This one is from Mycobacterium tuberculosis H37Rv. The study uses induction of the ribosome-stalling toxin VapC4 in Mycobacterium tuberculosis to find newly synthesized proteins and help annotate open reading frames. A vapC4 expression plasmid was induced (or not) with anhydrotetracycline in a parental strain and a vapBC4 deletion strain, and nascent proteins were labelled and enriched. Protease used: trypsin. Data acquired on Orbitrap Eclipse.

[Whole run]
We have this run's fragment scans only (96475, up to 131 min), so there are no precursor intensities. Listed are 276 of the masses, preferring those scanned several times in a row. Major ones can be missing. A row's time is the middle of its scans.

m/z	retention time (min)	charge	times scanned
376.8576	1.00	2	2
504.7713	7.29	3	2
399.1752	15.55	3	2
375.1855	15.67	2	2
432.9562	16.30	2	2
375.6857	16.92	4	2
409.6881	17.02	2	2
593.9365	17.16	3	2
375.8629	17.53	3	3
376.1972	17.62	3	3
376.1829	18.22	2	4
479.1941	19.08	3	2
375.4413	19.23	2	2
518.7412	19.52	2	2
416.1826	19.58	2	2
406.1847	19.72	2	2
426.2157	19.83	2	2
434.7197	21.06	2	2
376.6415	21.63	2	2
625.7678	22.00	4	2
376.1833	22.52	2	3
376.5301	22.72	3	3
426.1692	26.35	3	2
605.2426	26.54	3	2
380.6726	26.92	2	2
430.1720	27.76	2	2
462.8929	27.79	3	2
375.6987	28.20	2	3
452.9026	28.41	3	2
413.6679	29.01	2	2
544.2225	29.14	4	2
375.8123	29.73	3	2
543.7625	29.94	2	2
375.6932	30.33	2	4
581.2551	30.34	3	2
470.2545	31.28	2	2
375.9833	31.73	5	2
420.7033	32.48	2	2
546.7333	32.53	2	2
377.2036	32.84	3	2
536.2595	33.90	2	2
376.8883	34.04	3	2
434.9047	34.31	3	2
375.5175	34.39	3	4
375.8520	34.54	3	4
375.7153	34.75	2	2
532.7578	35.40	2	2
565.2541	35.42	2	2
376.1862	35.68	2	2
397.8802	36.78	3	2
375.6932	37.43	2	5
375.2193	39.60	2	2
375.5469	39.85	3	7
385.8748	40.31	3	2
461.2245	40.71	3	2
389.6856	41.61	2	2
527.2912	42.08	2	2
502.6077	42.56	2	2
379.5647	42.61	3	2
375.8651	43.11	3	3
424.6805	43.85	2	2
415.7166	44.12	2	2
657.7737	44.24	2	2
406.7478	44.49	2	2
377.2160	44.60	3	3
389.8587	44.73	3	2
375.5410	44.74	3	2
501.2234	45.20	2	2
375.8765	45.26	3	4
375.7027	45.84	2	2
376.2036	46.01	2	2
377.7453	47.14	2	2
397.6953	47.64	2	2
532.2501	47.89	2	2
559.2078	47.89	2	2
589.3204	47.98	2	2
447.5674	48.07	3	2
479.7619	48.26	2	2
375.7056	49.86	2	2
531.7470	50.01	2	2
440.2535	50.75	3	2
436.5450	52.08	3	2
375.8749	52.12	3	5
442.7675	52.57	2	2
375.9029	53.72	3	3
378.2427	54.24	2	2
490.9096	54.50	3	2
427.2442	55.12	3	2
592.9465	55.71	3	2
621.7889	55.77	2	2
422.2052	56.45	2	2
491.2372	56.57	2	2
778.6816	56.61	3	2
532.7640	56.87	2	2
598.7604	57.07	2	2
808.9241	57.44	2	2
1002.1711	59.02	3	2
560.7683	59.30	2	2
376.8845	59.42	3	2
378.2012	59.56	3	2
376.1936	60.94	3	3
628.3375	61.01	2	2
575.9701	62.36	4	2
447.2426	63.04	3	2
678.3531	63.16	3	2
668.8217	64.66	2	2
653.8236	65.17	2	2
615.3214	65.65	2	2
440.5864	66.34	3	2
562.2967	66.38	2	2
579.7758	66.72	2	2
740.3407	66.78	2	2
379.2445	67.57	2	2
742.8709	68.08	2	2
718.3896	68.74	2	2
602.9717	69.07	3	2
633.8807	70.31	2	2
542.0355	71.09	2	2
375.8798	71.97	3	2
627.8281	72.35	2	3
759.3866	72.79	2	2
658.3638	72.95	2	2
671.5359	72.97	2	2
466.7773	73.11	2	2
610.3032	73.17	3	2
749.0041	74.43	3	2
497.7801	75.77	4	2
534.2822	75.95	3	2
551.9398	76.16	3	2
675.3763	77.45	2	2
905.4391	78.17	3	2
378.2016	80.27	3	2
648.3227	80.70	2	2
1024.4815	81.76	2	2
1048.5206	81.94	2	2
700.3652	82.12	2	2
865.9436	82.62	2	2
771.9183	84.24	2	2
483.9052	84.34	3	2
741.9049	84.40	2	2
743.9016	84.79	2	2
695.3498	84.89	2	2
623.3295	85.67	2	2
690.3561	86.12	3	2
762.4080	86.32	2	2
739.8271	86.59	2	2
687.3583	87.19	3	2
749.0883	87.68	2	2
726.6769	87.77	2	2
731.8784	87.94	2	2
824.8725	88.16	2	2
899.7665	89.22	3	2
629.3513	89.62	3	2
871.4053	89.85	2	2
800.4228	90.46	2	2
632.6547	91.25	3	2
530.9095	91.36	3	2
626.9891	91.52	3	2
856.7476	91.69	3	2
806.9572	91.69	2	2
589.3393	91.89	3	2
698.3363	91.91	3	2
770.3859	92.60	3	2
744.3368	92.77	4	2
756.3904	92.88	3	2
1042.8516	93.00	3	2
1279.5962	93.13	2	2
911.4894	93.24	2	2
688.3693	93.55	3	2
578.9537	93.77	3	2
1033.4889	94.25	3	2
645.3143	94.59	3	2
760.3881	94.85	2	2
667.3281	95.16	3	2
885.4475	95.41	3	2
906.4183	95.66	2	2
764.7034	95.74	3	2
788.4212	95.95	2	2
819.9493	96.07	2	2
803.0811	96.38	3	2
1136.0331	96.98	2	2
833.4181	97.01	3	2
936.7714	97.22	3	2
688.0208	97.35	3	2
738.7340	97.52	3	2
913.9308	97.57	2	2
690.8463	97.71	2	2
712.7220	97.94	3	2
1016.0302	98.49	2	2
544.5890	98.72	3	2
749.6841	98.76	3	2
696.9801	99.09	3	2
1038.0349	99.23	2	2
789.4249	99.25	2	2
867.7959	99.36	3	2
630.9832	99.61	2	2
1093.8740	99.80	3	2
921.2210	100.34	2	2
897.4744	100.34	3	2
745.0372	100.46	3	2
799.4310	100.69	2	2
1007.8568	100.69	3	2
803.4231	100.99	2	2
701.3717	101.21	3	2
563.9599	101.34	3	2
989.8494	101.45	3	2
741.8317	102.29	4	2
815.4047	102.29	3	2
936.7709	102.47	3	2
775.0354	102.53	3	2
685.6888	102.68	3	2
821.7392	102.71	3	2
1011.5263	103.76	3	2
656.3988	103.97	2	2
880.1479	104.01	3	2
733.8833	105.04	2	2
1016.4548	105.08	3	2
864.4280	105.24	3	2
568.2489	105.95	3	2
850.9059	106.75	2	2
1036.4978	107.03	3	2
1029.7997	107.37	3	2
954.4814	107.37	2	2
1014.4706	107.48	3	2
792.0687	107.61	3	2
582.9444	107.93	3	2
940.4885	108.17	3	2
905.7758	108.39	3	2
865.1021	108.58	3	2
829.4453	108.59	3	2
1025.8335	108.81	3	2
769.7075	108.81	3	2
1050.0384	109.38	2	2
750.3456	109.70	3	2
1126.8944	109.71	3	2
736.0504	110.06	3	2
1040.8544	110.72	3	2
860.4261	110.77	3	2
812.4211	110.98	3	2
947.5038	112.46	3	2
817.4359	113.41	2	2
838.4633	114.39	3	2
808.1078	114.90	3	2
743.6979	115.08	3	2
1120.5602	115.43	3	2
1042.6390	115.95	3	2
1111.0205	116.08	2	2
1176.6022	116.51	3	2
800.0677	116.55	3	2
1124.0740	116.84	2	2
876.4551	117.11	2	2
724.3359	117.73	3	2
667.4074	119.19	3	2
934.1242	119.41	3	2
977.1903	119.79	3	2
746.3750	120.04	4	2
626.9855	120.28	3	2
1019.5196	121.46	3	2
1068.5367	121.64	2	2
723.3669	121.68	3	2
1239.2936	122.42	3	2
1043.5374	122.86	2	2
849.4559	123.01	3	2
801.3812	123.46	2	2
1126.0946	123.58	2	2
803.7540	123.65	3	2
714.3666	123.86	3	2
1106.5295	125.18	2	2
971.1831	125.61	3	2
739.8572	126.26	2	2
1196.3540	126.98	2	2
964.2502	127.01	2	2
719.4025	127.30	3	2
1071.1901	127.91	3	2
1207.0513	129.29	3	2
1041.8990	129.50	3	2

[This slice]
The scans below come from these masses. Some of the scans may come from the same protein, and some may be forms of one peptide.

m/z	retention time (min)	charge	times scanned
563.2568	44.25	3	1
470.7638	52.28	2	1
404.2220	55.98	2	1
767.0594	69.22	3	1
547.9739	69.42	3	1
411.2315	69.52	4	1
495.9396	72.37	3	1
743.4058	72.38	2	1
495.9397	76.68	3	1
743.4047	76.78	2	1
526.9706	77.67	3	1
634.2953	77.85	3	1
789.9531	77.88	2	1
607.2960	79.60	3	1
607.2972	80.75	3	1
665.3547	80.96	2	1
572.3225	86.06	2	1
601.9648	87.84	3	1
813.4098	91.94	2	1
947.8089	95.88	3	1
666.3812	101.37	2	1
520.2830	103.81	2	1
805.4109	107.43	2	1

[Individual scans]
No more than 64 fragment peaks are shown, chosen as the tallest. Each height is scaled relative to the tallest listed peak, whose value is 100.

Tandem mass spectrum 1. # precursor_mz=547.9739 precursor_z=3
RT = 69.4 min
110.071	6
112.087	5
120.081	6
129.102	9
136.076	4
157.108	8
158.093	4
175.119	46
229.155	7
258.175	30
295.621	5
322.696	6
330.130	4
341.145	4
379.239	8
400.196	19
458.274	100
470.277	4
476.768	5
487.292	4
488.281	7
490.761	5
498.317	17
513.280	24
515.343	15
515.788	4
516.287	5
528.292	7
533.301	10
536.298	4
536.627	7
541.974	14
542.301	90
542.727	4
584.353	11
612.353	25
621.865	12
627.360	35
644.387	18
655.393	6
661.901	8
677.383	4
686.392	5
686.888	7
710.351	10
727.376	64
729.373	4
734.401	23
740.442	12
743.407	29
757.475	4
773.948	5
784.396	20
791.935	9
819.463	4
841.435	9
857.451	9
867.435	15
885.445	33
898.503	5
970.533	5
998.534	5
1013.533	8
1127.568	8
Candidate: RNELVDGTIEAIRR [very strong, 99%]
From: Uncharacterized HTH-type transcriptional regulator Rv0472c (Rv0472c, P9WMD9)
Identified fragments: 175.119 -> y1 | 515.343 -> y4 | 258.175 -> y4^2+ | 644.387 -> y5 | 322.696 -> y5^2+ | 757.475 -> y6 | 379.239 -> y6^2+ | 458.274 -> y8^2+ | 515.788 -> y9^2+ | 621.865 -> y11^2+ | 686.392 -> y12^2+ | 743.407 -> y13^2+ | 400.196 -> b3 | 513.280 -> b4 | 612.353 -> b5 | 727.376 -> b6 | 784.396 -> b7 | 885.445 -> b8 | 998.534 -> b9 | 1127.568 -> b10 | 734.401 -> b13^2+ | 157.108 -> y1-H2O | 158.093 -> y1-NH3 | 498.317 -> y4-NH3 | 627.360 -> y5-NH3 | 740.442 -> y6-NH3 | 1013.533 -> y9-NH3 | 677.383 -> y12-H2O^2+ | 710.351 -> b6-NH3 | 867.435 -> b8-H2O | 490.761 -> b9-H2O^2+ | 584.353 -> a5 | 857.451 -> a8 | 970.533 -> a9 | 541.974 -> parent-H2O^3+ | 542.301 -> parent-NH3^3+ | 470.277 -> int EAIR | 112.087 -> immonium R-NH3 | 516.287 -> y9^2+ iso1 | 686.888 -> y12^2+ iso1

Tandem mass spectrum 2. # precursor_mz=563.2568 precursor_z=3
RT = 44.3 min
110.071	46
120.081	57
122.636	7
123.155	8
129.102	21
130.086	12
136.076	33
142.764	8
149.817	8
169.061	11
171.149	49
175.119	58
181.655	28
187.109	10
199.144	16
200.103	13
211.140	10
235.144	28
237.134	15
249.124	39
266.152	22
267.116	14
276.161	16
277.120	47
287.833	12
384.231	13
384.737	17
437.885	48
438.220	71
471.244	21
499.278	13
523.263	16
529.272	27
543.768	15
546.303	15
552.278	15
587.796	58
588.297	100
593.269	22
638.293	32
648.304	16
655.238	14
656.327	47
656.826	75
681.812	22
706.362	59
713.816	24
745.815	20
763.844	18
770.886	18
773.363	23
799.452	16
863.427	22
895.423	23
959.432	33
Candidate: no confident match

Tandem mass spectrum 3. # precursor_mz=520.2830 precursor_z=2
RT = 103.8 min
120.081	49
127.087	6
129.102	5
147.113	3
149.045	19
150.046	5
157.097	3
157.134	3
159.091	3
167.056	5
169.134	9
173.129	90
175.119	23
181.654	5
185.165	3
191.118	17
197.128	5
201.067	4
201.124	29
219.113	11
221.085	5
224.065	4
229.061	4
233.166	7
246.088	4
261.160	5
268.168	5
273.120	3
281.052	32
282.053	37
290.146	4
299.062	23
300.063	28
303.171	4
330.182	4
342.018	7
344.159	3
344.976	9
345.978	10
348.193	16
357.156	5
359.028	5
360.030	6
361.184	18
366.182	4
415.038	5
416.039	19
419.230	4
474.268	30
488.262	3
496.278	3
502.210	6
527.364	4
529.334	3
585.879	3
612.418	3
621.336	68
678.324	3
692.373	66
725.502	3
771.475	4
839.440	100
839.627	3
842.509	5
Candidate: SLFAFLADR [very strong, 99%]
From: Tyrosine recombinase XerC (xerC, P9WF35)
Identified fragments: 175.119 -> y1 | 290.146 -> y2 | 361.184 -> y3 | 474.268 -> y4 | 621.336 -> y5 | 692.373 -> y6 | 839.440 -> y7 | 201.124 -> b2 | 348.193 -> b3 | 419.230 -> b4 | 273.120 -> y2-NH3 | 344.159 -> y3-NH3 | 330.182 -> b3-H2O | 173.129 -> a2 | 191.118 -> int FA-CO | 219.113 -> int FA | 233.166 -> int LF-CO | 261.160 -> int LF | 366.182 -> int FAF | 120.081 -> immonium F

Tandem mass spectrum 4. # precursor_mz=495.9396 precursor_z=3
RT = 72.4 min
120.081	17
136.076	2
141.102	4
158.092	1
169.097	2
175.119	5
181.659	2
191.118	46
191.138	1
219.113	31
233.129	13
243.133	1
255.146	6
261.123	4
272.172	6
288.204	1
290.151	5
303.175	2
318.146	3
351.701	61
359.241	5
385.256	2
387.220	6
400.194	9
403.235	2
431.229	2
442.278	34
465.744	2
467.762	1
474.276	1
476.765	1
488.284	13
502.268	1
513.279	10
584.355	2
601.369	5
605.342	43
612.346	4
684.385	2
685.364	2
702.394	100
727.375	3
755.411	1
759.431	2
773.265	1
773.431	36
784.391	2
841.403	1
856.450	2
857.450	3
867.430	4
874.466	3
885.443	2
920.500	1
Compared with scan 1, this peptide measures about 156.10 Da lighter. The peaks in common include scan 1's b3, b4, b5, b6, b7, b8 and y1. Moved by the same mass: that scan's y4 to 359.241 (y3 here), y5 to 488.284 (y4 here), y6 to 601.369 (y5 here).
Candidate: RNELVDGTIEAIR [strong, 90%]
From: Uncharacterized HTH-type transcriptional regulator Rv0472c (Rv0472c, P9WMD9)
Identified fragments: 175.119 -> y1 | 288.204 -> y2 | 359.241 -> y3 | 488.284 -> y4 | 601.369 -> y5 | 759.431 -> y7 | 874.466 -> y8 | 400.194 -> b3 | 513.279 -> b4 | 612.346 -> b5 | 727.375 -> b6 | 784.391 -> b7 | 885.443 -> b8 | 158.092 -> y1-NH3 | 856.450 -> y8-H2O | 867.430 -> b8-H2O | 584.355 -> a5 | 857.450 -> a8
Probable co-eluting peptide: AFAPYGLPR, 2+, precursor 496.27. Ions: 219.113 -> b2 | 272.172 -> y2 | 290.151 -> b3 | 385.256 -> y3 | 442.278 -> y4 | 605.342 -> y5 | 702.394 -> y6 | 773.431 -> y7 | 920.500 -> y8

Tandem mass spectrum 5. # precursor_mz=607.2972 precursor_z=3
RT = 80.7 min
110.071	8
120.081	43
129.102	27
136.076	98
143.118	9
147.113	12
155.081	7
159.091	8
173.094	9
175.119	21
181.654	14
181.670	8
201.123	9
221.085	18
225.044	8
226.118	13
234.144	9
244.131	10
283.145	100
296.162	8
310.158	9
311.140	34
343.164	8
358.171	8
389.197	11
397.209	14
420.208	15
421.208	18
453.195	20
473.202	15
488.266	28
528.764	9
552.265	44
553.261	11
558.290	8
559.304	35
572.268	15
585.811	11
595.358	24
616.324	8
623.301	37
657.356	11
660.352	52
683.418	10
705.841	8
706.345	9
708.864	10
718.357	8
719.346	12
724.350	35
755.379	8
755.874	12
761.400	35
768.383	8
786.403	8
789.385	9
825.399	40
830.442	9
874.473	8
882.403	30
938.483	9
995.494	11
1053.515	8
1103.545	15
Candidate: YFVDKNDLTTAVMM[+15.9949]R [weak, 60%] or YFVDKNDLTTAVM[+15.9949]MR [weak, 40%]
From: Uncharacterized HTH-type transcriptional regulator Rv0472c (Rv0472c, P9WMD9)
Identified fragments under the best match: 175.119 -> y1 | 453.195 -> y3 | 552.265 -> y4 | 623.301 -> y5 | 724.350 -> y6 | 825.399 -> y7 | 938.483 -> y8 | 1053.515 -> y9 | 705.841 -> y12^2+ | 755.379 -> y13^2+ | 311.140 -> b2 | 882.403 -> b7 | 995.494 -> b8 | 389.197 -> y3-CH4SO | 488.266 -> y4-CH4SO | 559.304 -> y5-CH4SO | 660.352 -> y6-CH4SO | 706.345 -> y6-H2O | 761.400 -> y7-CH4SO | 283.145 -> a2 | 155.081 -> int TA-H2O | 173.094 -> int TA | 244.131 -> int DK | 343.164 -> int NDL | 358.171 -> int DKN | 473.202 -> int DKND | 120.081 -> immonium F | 136.076 -> immonium Y | 755.874 -> y13^2+ iso1

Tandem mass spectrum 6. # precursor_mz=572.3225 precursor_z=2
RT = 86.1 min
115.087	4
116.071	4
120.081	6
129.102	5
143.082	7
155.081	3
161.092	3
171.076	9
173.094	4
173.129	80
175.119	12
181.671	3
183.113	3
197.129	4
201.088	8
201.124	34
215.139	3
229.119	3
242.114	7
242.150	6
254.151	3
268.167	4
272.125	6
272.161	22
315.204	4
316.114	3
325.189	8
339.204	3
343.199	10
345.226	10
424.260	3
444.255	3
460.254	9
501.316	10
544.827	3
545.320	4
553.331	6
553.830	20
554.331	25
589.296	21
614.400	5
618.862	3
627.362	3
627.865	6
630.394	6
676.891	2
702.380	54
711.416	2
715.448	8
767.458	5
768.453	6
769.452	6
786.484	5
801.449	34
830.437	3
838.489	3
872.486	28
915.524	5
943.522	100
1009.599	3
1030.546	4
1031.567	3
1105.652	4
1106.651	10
Candidate: TVAAVLEDAVR [very strong, 99%]
From: Antitoxin VapB43 (vapB43, P9WL41)
Identified fragments: 175.119 -> y1 | 345.226 -> y3 | 460.254 -> y4 | 589.296 -> y5 | 702.380 -> y6 | 801.449 -> y7 | 872.486 -> y8 | 943.522 -> y9 | 201.124 -> b2 | 272.161 -> b3 | 343.199 -> b4 | 183.113 -> b2-H2O | 254.151 -> b3-H2O | 325.189 -> b4-H2O | 424.260 -> b5-H2O | 173.129 -> a2 | 315.204 -> a4 | 115.087 -> int AA-CO | 143.082 -> int AA | 242.150 -> int VAA | 316.114 -> int EDA
Probable co-eluting peptide: STAEAFPGLAHTAALVR, 3+, precursor 571.31. Ions: 630.394 -> y6 | 767.458 -> y7 | 838.489 -> y8 | 1105.652 -> y11

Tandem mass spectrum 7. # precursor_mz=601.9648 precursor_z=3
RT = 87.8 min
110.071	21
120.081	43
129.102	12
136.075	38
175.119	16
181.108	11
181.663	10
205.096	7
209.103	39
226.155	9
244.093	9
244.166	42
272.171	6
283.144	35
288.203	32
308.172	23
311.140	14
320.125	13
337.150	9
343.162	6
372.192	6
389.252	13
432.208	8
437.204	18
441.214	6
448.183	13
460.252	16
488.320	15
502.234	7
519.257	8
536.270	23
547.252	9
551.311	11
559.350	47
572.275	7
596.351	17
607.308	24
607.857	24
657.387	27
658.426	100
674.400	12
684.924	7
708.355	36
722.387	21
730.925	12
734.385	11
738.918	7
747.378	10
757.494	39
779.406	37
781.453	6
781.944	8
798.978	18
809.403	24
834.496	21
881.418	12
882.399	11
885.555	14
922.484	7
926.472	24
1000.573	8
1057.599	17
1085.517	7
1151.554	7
Candidate: YFVDKNDLTTAVMMR [very strong, 99%]
From: Uncharacterized HTH-type transcriptional regulator Rv0472c (Rv0472c, P9WMD9)
Identified fragments: 175.119 -> y1 | 437.204 -> y3 | 536.270 -> y4 | 607.308 -> y5 | 708.355 -> y6 | 809.403 -> y7 | 922.484 -> y8 | 519.257 -> y9^2+ | 1151.554 -> y10 | 747.378 -> y13^2+ | 311.140 -> b2 | 882.399 -> b7 | 283.144 -> a2 | 343.162 -> int NDL | 120.081 -> immonium F | 136.075 -> immonium Y
Probable co-eluting peptide: FGDQVVAVLTR, 2+, precursor 602.84. Ions: 205.096 -> b2 | 320.125 -> b3 | 389.252 -> y3 | 448.183 -> b4 | 488.320 -> y4 | 547.252 -> b5 | 658.426 -> y6 | 757.494 -> y7 | 885.555 -> y8 | 1057.599 -> y10

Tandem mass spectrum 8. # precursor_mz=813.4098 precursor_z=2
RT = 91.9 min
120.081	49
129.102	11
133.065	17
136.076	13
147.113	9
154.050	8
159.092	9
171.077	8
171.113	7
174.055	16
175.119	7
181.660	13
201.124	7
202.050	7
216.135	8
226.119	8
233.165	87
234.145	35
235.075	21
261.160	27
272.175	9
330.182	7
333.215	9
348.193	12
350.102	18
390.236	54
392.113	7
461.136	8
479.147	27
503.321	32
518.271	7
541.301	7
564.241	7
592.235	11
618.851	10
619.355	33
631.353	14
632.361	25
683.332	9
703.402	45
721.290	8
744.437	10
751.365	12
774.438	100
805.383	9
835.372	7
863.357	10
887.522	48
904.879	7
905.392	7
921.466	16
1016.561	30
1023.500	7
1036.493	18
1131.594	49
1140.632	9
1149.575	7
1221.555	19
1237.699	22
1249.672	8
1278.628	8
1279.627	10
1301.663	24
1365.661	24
Candidate: FLSM[+15.9949]DEIAAEIGVSK [very strong, 99%]
From: Uncharacterized HTH-type transcriptional regulator Rv0472c (Rv0472c, P9WMD9)
Identified fragments: 147.113 -> y1 | 234.145 -> y2 | 333.215 -> y3 | 390.236 -> y4 | 503.321 -> y5 | 632.361 -> y6 | 703.402 -> y7 | 774.438 -> y8 | 887.522 -> y9 | 1016.561 -> y10 | 1131.594 -> y11 | 1278.628 -> y12 | 1365.661 -> y13 | 683.332 -> y13^2+ | 261.160 -> b2 | 348.193 -> b3 | 129.102 -> y1-H2O | 216.135 -> y2-H2O | 1301.663 -> y13-CH4SO | 330.182 -> b3-H2O | 721.290 -> b6-H2O | 233.165 -> a2 | 171.113 -> int IG | 201.124 -> int LS | 235.075 -> int SM[+15.9949] | 350.102 -> int SM[+15.9949]D | 392.113 -> int M[+15.9949]DE | 479.147 -> int SM[+15.9949]DE | 120.081 -> immonium F | 1279.627 -> y12 iso1

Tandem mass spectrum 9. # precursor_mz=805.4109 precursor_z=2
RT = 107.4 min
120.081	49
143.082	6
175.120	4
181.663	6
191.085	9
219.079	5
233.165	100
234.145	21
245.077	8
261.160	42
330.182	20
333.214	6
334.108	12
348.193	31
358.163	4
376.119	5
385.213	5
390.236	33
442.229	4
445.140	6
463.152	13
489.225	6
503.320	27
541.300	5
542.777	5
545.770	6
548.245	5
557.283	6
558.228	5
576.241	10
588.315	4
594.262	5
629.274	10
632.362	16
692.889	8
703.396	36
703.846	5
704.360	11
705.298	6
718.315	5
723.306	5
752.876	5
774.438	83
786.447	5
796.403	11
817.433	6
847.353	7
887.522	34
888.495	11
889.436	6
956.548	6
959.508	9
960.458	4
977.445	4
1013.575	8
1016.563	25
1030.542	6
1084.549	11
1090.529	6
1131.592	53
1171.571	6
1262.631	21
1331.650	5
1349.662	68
Against scan 8, this peptide measures about 16.00 Da lighter. Shared peaks include scan 8's y4, y5, y6, y7, y8, y9, y10 and y11. Shifted by that mass: scan 8's y12 to 1262.631, y13 to 1349.662.
Candidate: FLSMDEIAAEIGVSK [very strong, 99%]
From: Uncharacterized HTH-type transcriptional regulator Rv0472c (Rv0472c, P9WMD9)
Identified fragments: 234.145 -> y2 | 333.214 -> y3 | 390.236 -> y4 | 503.320 -> y5 | 632.362 -> y6 | 703.396 -> y7 | 774.438 -> y8 | 887.522 -> y9 | 1016.563 -> y10 | 1131.592 -> y11 | 1262.631 -> y12 | 1349.662 -> y13 | 261.160 -> b2 | 348.193 -> b3 | 594.262 -> b5 | 723.306 -> b6 | 1331.650 -> y13-H2O | 330.182 -> b3-H2O | 705.298 -> b6-H2O | 960.458 -> b9-H2O | 233.165 -> a2 | 796.403 -> parent-H2O^2+ | 143.082 -> int AA | 191.085 -> int SM-CO | 219.079 -> int SM | 245.077 -> int DE | 334.108 -> int SMD | 358.163 -> int DEI | 376.119 -> int MDE | 463.152 -> int SMDE | 120.081 -> immonium F

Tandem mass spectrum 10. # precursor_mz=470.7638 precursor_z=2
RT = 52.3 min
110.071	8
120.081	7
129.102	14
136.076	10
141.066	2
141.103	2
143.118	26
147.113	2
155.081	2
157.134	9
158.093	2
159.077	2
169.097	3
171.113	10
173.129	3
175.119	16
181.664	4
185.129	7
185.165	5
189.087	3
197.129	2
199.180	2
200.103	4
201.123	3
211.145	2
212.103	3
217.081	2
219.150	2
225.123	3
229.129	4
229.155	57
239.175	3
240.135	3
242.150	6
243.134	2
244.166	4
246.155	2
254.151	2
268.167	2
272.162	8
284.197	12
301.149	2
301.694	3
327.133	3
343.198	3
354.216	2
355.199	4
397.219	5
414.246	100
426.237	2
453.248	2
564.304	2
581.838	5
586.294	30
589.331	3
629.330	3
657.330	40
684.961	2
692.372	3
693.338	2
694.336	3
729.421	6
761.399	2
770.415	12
Candidate: GLLAGDPAAR [very strong, 99%]
From: Tyrosine recombinase XerC (xerC, P9WF35)
Identified fragments: 175.119 -> y1 | 246.155 -> y2 | 414.246 -> y4 | 586.294 -> y6 | 657.330 -> y7 | 770.415 -> y8 | 171.113 -> b2 | 284.197 -> b3 | 158.093 -> y1-NH3 | 229.129 -> y2-NH3 | 397.219 -> y4-NH3 | 143.118 -> a2 | 141.103 -> int PA-CO | 157.134 -> int LA-CO | 169.097 -> int PA | 185.129 -> int LA | 240.135 -> int PAA | 242.150 -> int LAG

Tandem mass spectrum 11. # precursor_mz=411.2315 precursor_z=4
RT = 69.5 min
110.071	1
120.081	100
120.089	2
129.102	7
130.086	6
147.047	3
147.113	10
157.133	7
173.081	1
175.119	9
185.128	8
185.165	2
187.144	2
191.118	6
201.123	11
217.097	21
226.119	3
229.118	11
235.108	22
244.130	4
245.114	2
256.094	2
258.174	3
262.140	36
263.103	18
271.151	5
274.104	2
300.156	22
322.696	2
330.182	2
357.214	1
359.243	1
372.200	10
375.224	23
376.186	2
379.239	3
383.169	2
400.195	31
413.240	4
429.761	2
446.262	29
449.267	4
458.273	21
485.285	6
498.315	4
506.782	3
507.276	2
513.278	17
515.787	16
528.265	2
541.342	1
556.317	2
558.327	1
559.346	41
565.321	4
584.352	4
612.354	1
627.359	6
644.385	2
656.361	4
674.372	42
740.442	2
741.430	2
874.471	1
Same neutral mass as scan 1, in a different charge state and at about the same time. Shared peaks include scan 1's b4, y1, y4^2+, y5, y5^2+, y6^2+, y8^2+ and y9^2+.
Candidate: RNELVDGTIEAIRR [very strong, 99%]
From: Uncharacterized HTH-type transcriptional regulator Rv0472c (Rv0472c, P9WMD9)
Identified fragments: 175.119 -> y1 | 258.174 -> y4^2+ | 644.385 -> y5 | 322.696 -> y5^2+ | 379.239 -> y6^2+ | 429.761 -> y7^2+ | 458.273 -> y8^2+ | 515.787 -> y9^2+ | 565.321 -> y10^2+ | 271.151 -> b2 | 400.195 -> b3 | 513.278 -> b4 | 498.315 -> y4-NH3 | 627.359 -> y5-NH3 | 740.442 -> y6-NH3 | 449.267 -> y8-H2O^2+ | 506.782 -> y9-H2O^2+ | 507.276 -> y9-NH3^2+ | 556.317 -> y10-H2O^2+ | 383.169 -> b3-NH3 | 372.200 -> a3 | 485.285 -> a4 | 256.094 -> int DGT-H2O | 274.104 -> int DGT
Probable co-eluting peptide: FDLALDK, 2+, precursor 411.22. Ions: 147.113 -> y1 | 262.140 -> y2 | 263.103 -> b2 | 375.224 -> y3 | 376.186 -> b3 | 446.262 -> y4 | 559.346 -> y5 | 674.372 -> y6

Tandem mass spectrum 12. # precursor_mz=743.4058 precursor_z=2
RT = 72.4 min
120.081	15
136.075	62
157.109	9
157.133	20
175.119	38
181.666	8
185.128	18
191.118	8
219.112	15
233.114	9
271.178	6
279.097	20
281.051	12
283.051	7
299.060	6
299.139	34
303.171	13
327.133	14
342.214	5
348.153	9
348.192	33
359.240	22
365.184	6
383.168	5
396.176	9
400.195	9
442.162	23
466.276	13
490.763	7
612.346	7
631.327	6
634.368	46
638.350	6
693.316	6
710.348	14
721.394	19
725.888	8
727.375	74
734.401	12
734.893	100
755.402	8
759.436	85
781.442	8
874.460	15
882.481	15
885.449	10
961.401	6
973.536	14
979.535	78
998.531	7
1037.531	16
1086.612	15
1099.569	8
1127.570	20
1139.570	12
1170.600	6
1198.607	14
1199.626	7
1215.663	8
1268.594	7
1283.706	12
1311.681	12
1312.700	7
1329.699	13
The same neutral mass as scan 4, at another charge and at about the same time. Shared peaks include scan 4's b3, b5, b6, b8, y1, y3, y7 and y8.
Candidate: RNELVDGTIEAIR [very strong, 99%]
From: Uncharacterized HTH-type transcriptional regulator Rv0472c (Rv0472c, P9WMD9)
Identified fragments: 175.119 -> y1 | 359.240 -> y3 | 759.436 -> y7 | 874.460 -> y8 | 973.536 -> y9 | 1086.612 -> y10 | 1215.663 -> y11 | 1329.699 -> y12 | 400.195 -> b3 | 612.346 -> b5 | 727.375 -> b6 | 885.449 -> b8 | 998.531 -> b9 | 1127.570 -> b10 | 1198.607 -> b11 | 1311.681 -> b12 | 157.109 -> y1-H2O | 271.178 -> y2-NH3 | 342.214 -> y3-NH3 | 383.168 -> b3-NH3 | 710.348 -> b6-NH3 | 490.763 -> b9-H2O^2+ | 1099.569 -> a10 | 734.401 -> parent-H2O^2+ | 734.893 -> parent-NH3^2+ | 157.133 -> int AI-CO | 185.128 -> int AI
Probable co-eluting peptide: FAEC[+57.0215]PTFPAPPPR, 2+, precursor 743.86. Ions: 219.112 -> b2 | 348.153 -> b3 | 466.276 -> y4 | 634.368 -> y6 | 882.481 -> y8 | 979.535 -> y9 | 1139.570 -> y10

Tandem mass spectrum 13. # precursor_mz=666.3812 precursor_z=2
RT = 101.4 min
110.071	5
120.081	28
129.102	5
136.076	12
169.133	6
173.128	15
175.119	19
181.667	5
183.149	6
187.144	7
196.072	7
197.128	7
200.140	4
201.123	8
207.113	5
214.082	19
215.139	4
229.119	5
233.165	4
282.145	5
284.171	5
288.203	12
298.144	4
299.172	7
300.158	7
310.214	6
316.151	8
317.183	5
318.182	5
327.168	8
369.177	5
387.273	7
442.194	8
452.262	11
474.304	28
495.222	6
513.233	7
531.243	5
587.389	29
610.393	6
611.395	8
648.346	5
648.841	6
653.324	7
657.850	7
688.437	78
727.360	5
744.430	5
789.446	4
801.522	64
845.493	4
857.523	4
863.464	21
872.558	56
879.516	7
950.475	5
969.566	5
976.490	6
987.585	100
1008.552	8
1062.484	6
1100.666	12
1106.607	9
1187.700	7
Candidate: GSSLDALTLSVLR [very strong, 99%]
From: Tyrosine recombinase XerC (xerC, P9WF35)
Identified fragments: 175.119 -> y1 | 288.203 -> y2 | 387.273 -> y3 | 474.304 -> y4 | 587.389 -> y5 | 688.437 -> y6 | 801.522 -> y7 | 872.558 -> y8 | 987.585 -> y9 | 1100.666 -> y10 | 1187.700 -> y11 | 531.243 -> b6 | 969.566 -> y9-H2O | 214.082 -> b3-H2O | 327.168 -> b4-H2O | 442.194 -> b5-H2O | 513.233 -> b6-H2O | 727.360 -> b8-H2O | 173.128 -> int SL-CO | 187.144 -> int LT-CO | 197.128 -> int LT-H2O | 201.123 -> int SL | 215.139 -> int LT | 229.119 -> int LD | 300.158 -> int LDA | 316.151 -> int SLD

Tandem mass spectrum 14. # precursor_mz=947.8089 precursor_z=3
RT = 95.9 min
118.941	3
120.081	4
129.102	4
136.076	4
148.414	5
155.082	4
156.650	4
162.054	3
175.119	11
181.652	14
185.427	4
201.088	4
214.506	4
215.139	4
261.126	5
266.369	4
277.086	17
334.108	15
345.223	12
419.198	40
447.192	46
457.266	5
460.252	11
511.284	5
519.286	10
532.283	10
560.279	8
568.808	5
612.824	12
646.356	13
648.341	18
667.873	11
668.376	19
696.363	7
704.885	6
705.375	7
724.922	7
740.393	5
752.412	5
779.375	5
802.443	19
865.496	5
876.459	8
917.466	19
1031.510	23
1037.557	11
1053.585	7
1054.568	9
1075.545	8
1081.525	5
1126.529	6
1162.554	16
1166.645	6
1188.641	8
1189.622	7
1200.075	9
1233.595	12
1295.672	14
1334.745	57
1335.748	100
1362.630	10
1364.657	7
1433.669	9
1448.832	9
Candidate: GGLRPGVDLSSNAALAEAMNDGVSVDAVR [very strong, 99%]
From: Antitoxin VapB43 (vapB43, P9WL41)
Identified fragments: 175.119 -> y1 | 345.223 -> y3 | 460.252 -> y4 | 646.356 -> y6 | 802.443 -> y8 | 917.466 -> y9 | 1031.510 -> y10 | 1162.554 -> y11 | 1233.595 -> y12 | 1362.630 -> y13 | 1433.669 -> y14 | 752.412 -> b8 | 865.496 -> b9 | 612.824 -> b13^2+ | 1295.672 -> b14 | 648.341 -> b14^2+ | 704.885 -> b15^2+ | 740.393 -> b16^2+ | 511.284 -> b11-H2O^2+ | 696.363 -> b15-NH3^2+

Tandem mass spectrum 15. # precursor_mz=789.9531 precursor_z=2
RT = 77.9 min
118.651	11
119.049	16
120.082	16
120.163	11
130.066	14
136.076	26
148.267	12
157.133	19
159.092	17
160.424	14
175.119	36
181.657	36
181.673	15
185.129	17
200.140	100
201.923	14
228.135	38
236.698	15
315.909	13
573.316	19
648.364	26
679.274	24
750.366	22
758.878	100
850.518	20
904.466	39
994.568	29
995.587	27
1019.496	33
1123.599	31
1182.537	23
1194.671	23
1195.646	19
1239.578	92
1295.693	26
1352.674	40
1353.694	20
Candidate: ALVTAESGHALLLGAR [strong, 90%]
From: Tyrosine recombinase XerC (xerC, P9WF35)
Identified fragments: 175.119 -> y1 | 850.518 -> y8 | 994.568 -> y10 | 1123.599 -> y11 | 1194.671 -> y12 | 1295.693 -> y13 | 648.364 -> y13^2+ | 185.129 -> b2 | 573.316 -> b12-H2O^2+ | 157.133 -> a2

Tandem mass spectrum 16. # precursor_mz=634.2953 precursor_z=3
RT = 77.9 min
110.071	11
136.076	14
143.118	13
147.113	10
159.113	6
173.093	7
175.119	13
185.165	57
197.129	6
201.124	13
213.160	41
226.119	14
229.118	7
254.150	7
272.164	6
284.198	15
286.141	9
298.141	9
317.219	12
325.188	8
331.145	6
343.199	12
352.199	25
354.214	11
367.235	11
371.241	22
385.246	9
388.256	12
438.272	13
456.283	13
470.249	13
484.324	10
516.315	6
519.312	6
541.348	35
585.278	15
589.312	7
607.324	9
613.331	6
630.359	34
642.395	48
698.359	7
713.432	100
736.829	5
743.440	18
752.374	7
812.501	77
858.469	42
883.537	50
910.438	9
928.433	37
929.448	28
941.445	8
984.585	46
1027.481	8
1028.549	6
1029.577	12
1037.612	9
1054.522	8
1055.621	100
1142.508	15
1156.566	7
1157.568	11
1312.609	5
Candidate: VSELC[+57.0215]GLDVDDIDTGHR [strong, 90%]
From: Tyrosine recombinase XerC (xerC, P9WF35)
Identified fragments: 175.119 -> y1 | 470.249 -> y4 | 585.278 -> y5 | 698.359 -> y6 | 1027.481 -> y9 | 1142.508 -> y10 | 1312.609 -> y12 | 736.829 -> y13^2+ | 298.141 -> b3-H2O | 159.113 -> a2 | 110.071 -> immonium H
Probable co-eluting peptide: LVATAVATGLPVR, 2+, precursor 634.39. Ions: 213.160 -> b2 | 284.198 -> b3 | 371.241 -> y3 | 385.246 -> b4 | 456.283 -> b5 | 484.324 -> y4 | 541.348 -> y5 | 642.395 -> y6 | 713.432 -> y7 | 812.501 -> y8 | 883.537 -> y9 | 984.585 -> y10 | 1055.621 -> y11

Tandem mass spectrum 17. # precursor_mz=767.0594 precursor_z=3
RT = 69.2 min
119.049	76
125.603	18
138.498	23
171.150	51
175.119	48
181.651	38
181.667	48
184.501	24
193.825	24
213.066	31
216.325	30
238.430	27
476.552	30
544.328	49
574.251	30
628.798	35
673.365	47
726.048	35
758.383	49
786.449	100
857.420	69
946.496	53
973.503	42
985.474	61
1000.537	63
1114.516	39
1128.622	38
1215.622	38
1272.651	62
Candidate: unassigned

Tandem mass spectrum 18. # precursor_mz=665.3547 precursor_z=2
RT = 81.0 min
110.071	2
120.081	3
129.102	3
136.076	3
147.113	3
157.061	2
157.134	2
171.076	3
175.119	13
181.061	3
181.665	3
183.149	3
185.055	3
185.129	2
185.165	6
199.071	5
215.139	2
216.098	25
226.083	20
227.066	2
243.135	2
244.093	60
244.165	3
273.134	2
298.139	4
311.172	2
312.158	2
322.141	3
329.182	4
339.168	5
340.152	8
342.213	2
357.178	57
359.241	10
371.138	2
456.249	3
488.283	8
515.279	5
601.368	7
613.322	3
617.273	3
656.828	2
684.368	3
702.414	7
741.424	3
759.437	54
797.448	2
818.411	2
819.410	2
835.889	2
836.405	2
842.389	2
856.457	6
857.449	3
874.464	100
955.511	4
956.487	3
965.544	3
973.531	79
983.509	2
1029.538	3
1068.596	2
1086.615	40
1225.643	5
Relative to scan 4, this peptide measures about 156.10 Da lighter. Recurring here: scan 4's y1, y3, y4, y5, y7 and y8. Moved by the same mass: scan 4's b3 to 244.093 (b2 here), b4 to 357.178 (b3 here), b5 to 456.249 (b4 here).
Candidate: NELVDGTIEAIR [very strong, 99%]
From: Uncharacterized HTH-type transcriptional regulator Rv0472c (Rv0472c, P9WMD9)
Identified fragments: 175.119 -> y1 | 359.241 -> y3 | 488.283 -> y4 | 601.368 -> y5 | 702.414 -> y6 | 759.437 -> y7 | 874.464 -> y8 | 973.531 -> y9 | 1086.615 -> y10 | 244.093 -> b2 | 357.178 -> b3 | 456.249 -> b4 | 342.213 -> y3-NH3 | 741.424 -> y7-H2O | 856.457 -> y8-H2O | 1068.596 -> y10-H2O | 226.083 -> b2-H2O | 227.066 -> b2-NH3 | 339.168 -> b3-H2O | 340.152 -> b3-NH3 | 216.098 -> a2 | 329.182 -> a3 | 157.134 -> int AI-CO | 185.129 -> int AI | 215.139 -> int TI | 243.135 -> int EL

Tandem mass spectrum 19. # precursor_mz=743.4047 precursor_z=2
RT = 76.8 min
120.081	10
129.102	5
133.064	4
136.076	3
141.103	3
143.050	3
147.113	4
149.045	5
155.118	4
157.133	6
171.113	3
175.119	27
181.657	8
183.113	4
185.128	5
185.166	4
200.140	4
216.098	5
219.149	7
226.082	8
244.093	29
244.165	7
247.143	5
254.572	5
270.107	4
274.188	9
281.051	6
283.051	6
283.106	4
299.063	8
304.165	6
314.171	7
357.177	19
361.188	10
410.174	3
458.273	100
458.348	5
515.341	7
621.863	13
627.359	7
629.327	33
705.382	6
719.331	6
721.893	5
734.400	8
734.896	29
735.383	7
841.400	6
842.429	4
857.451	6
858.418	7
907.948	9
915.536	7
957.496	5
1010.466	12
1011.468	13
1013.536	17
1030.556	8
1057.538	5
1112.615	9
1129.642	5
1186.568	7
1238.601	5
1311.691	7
Relative to scan 18, this peptide measures about 156.10 Da heavier. Recurring here: that scan's b2, b3 and y1. Shifted by that mass: that scan's y3 to 515.341 (y4 here), y7 to 915.536 (y8 here), y8 to 1030.556 (y9 here), y9 to 1129.642 (y10 here).
Candidate: NELVDGTIEAIRR [very strong, 99%]
From: Uncharacterized HTH-type transcriptional regulator Rv0472c (Rv0472c, P9WMD9)
Identified fragments: 175.119 -> y1 | 515.341 -> y4 | 915.536 -> y8 | 458.273 -> y8^2+ | 1030.556 -> y9 | 1129.642 -> y10 | 621.863 -> y11^2+ | 244.093 -> b2 | 357.177 -> b3 | 842.429 -> b8 | 1311.691 -> b12 | 627.359 -> y5-NH3 | 1013.536 -> y9-NH3 | 1112.615 -> y10-NH3 | 226.082 -> b2-H2O | 216.098 -> a2 | 734.400 -> parent-H2O^2+ | 734.896 -> parent-NH3^2+ | 157.133 -> int AI-CO | 185.128 -> int AI | 314.171 -> int IEA

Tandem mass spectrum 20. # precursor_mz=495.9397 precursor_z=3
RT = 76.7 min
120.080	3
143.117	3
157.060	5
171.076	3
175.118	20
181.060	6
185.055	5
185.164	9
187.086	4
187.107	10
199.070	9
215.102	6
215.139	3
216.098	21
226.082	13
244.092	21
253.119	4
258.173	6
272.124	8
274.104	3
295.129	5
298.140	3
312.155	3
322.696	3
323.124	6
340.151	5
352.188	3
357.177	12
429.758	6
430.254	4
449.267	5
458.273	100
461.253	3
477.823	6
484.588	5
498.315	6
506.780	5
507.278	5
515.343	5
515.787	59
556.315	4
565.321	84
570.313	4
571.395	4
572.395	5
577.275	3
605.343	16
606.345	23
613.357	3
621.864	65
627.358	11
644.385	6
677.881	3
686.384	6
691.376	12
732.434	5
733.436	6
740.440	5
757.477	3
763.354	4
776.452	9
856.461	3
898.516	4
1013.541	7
Same neutral mass as scan 19, in a different charge state and at about the same time. The peaks in common include that scan's b2, b3, y1, y4, y8^2+ and y11^2+.
Candidate: NELVDGTIEAIRR [very strong, 99%]
From: Uncharacterized HTH-type transcriptional regulator Rv0472c (Rv0472c, P9WMD9)
Identified fragments: 175.118 -> y1 | 515.343 -> y4 | 258.173 -> y4^2+ | 644.385 -> y5 | 322.696 -> y5^2+ | 429.758 -> y7^2+ | 458.273 -> y8^2+ | 515.787 -> y9^2+ | 565.321 -> y10^2+ | 621.864 -> y11^2+ | 686.384 -> y12^2+ | 244.092 -> b2 | 357.177 -> b3 | 498.315 -> y4-NH3 | 627.358 -> y5-NH3 | 740.440 -> y6-NH3 | 898.516 -> y8-NH3 | 449.267 -> y8-H2O^2+ | 1013.541 -> y9-NH3 | 506.780 -> y9-H2O^2+ | 507.278 -> y9-NH3^2+ | 556.315 -> y10-H2O^2+ | 226.082 -> b2-H2O | 340.151 -> b3-NH3 | 216.098 -> a2 | 187.107 -> int VD-CO | 215.102 -> int VD | 215.139 -> int TI | 272.124 -> int VDG | 274.104 -> int DGT

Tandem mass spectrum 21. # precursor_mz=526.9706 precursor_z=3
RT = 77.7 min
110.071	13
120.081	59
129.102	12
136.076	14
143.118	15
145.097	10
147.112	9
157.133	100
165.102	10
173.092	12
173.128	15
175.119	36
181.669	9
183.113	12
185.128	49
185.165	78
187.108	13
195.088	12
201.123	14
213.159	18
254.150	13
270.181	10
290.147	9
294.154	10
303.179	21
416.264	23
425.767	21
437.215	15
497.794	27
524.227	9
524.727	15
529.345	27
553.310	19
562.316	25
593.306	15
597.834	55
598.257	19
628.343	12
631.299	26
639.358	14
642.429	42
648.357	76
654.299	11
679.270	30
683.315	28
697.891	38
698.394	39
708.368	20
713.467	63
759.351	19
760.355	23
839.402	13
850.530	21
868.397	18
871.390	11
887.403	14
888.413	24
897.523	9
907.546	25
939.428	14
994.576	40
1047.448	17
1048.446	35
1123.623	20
Same neutral mass as scan 15, at another charge and at about the same time. The peaks in common include scan 15's b2, y1, y8, y10, y11 and y13^2+.
Candidate: ALVTAESGHALLLGAR [very strong, 99%]
From: Tyrosine recombinase XerC (xerC, P9WF35)
Identified fragments: 175.119 -> y1 | 303.179 -> y3 | 416.264 -> y4 | 529.345 -> y5 | 642.429 -> y6 | 713.467 -> y7 | 850.530 -> y8 | 425.767 -> y8^2+ | 907.546 -> y9 | 994.576 -> y10 | 497.794 -> y10^2+ | 1123.623 -> y11 | 562.316 -> y11^2+ | 597.834 -> y12^2+ | 648.357 -> y13^2+ | 697.891 -> y14^2+ | 185.128 -> b2 | 553.310 -> y11-H2O^2+ | 639.358 -> y13-H2O^2+ | 157.133 -> a2 | 145.097 -> int TA-CO | 173.092 -> int TA | 173.128 -> int VT-CO | 183.113 -> int VT-H2O | 195.088 -> int GH | 201.123 -> int VT | 110.071 -> immonium H | 698.394 -> y14^2+ iso1
Probable co-eluting peptide: LVGLFC[+57.0215]QQGHFDR, 3+, precursor 526.26. Ions: 213.159 -> b2 | 270.181 -> b3 | 290.147 -> y2 | 437.215 -> y3 | 631.299 -> y5 | 759.351 -> y6 | 1047.448 -> y8

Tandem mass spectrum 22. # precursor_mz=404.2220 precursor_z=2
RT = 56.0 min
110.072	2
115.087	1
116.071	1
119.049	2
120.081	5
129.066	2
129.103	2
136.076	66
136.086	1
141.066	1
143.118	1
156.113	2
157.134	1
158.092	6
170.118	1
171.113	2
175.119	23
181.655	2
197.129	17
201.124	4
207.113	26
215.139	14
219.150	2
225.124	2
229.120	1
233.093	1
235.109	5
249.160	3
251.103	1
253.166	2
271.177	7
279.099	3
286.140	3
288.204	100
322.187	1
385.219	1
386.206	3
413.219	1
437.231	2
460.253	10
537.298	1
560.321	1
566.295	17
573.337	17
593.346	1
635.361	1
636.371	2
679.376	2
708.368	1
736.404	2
Candidate: AYLGDLR [very strong, 98%]
From: Tyrosine recombinase XerC (xerC, P9WF35)
Identified fragments: 175.119 -> y1 | 288.204 -> y2 | 460.253 -> y4 | 573.337 -> y5 | 736.404 -> y6 | 235.109 -> b2 | 158.092 -> y1-NH3 | 271.177 -> y2-NH3 | 385.219 -> y3-H2O | 386.206 -> y3-NH3 | 207.113 -> a2 | 143.118 -> int LG-CO | 171.113 -> int LG | 201.124 -> int DL-CO | 229.120 -> int DL | 286.140 -> int LGD | 136.076 -> immonium Y

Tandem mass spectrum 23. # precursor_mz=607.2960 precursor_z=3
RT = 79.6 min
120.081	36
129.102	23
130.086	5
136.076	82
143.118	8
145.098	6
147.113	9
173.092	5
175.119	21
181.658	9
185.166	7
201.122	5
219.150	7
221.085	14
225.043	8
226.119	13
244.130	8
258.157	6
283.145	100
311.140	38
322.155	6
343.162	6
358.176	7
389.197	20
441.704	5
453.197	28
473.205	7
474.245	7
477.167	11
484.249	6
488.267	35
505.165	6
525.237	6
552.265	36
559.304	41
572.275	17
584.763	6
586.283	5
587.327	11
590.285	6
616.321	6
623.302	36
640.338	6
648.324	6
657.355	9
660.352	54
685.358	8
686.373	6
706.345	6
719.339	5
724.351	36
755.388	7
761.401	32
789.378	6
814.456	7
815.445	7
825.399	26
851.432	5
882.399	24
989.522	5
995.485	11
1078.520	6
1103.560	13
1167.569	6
Relative to scan 7, this peptide measures about 15.99 Da heavier. The peaks in common include that scan's b2, b7 and y1. Moved by the same mass: that scan's y3 to 453.197, y4 to 552.265, y5 to 623.302, y6 to 724.351, y7 to 825.399.
Candidate: YFVDKNDLTTAVMM[+15.9949]R [strong, 90%] or YFVDKNDLTTAVM[+15.9949]MR [very weak, 10%]
From: Uncharacterized HTH-type transcriptional regulator Rv0472c (Rv0472c, P9WMD9)
Identified fragments under the best match: 175.119 -> y1 | 322.155 -> y2 | 453.197 -> y3 | 552.265 -> y4 | 623.302 -> y5 | 724.351 -> y6 | 825.399 -> y7 | 648.324 -> y11^2+ | 311.140 -> b2 | 525.237 -> b4 | 882.399 -> b7 | 441.704 -> b7^2+ | 995.485 -> b8 | 258.157 -> y2-CH4SO | 389.197 -> y3-CH4SO | 488.267 -> y4-CH4SO | 559.304 -> y5-CH4SO | 660.352 -> y6-CH4SO | 706.345 -> y6-H2O | 761.401 -> y7-CH4SO | 1103.560 -> y10-CH4SO | 1078.520 -> b9-H2O | 590.285 -> b10-H2O^2+ | 283.145 -> a2 | 145.098 -> int TA-CO | 173.092 -> int TA | 244.130 -> int DK | 343.162 -> int NDL | 358.176 -> int DKN | 120.081 -> immonium F | 136.076 -> immonium Y

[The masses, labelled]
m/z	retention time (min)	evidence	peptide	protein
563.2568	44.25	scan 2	unassigned	-
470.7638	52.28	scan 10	GLLAGDPAAR	xerC
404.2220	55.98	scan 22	AYLGDLR	xerC
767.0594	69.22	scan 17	unassigned	-
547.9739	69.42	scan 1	RNELVDGTIEAIRR	Rv0472c
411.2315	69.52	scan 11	RNELVDGTIEAIRR	Rv0472c
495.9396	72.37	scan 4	RNELVDGTIEAIR	Rv0472c
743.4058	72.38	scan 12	RNELVDGTIEAIR	Rv0472c
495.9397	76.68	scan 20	NELVDGTIEAIRR	Rv0472c
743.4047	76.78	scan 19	NELVDGTIEAIRR	Rv0472c
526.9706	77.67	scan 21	ALVTAESGHALLLGAR	xerC
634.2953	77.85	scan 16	VSELC[+57.0215]GLDVDDIDTGHR	xerC
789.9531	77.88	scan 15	ALVTAESGHALLLGAR	xerC
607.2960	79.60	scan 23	YFVDKNDLTTAVMM[+15.9949]R (site uncertain)	Rv0472c
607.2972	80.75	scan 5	YFVDKNDLTTAVMM[+15.9949]R (site uncertain)	Rv0472c
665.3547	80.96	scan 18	NELVDGTIEAIR	Rv0472c
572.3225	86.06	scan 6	TVAAVLEDAVR	vapB43
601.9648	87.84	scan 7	YFVDKNDLTTAVMMR	Rv0472c
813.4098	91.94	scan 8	FLSM[+15.9949]DEIAAEIGVSK	Rv0472c
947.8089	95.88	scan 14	GGLRPGVDLSSNAALAEAMNDGVSVDAVR	vapB43
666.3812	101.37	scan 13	GSSLDALTLSVLR	xerC
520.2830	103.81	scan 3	SLFAFLADR	xerC
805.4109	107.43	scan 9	FLSMDEIAAEIGVSK	Rv0472c

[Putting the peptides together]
- Scans 1, 4, 5, 7, 8, 9, 11, 12, 18, 19, 20 and 23: 6 peptides of Uncharacterized HTH-type transcriptional regulator Rv0472c (Rv0472c, P9WMD9). These scans cover residues 27-40, 44-58 and 64-78 of its 234 residues.
- Scans 3, 10, 13, 15, 16, 21 and 22: 6 peptides of Tyrosine recombinase XerC (xerC, P9WF35). These scans cover residues 25-53, 87-96, 150-166 and 200-215 of its 298 residues.
- Scans 6 and 14: 2 peptides of Antitoxin VapB43 (vapB43, P9WL41). These scans cover residues 25-35 and 57-85 of its 85 residues.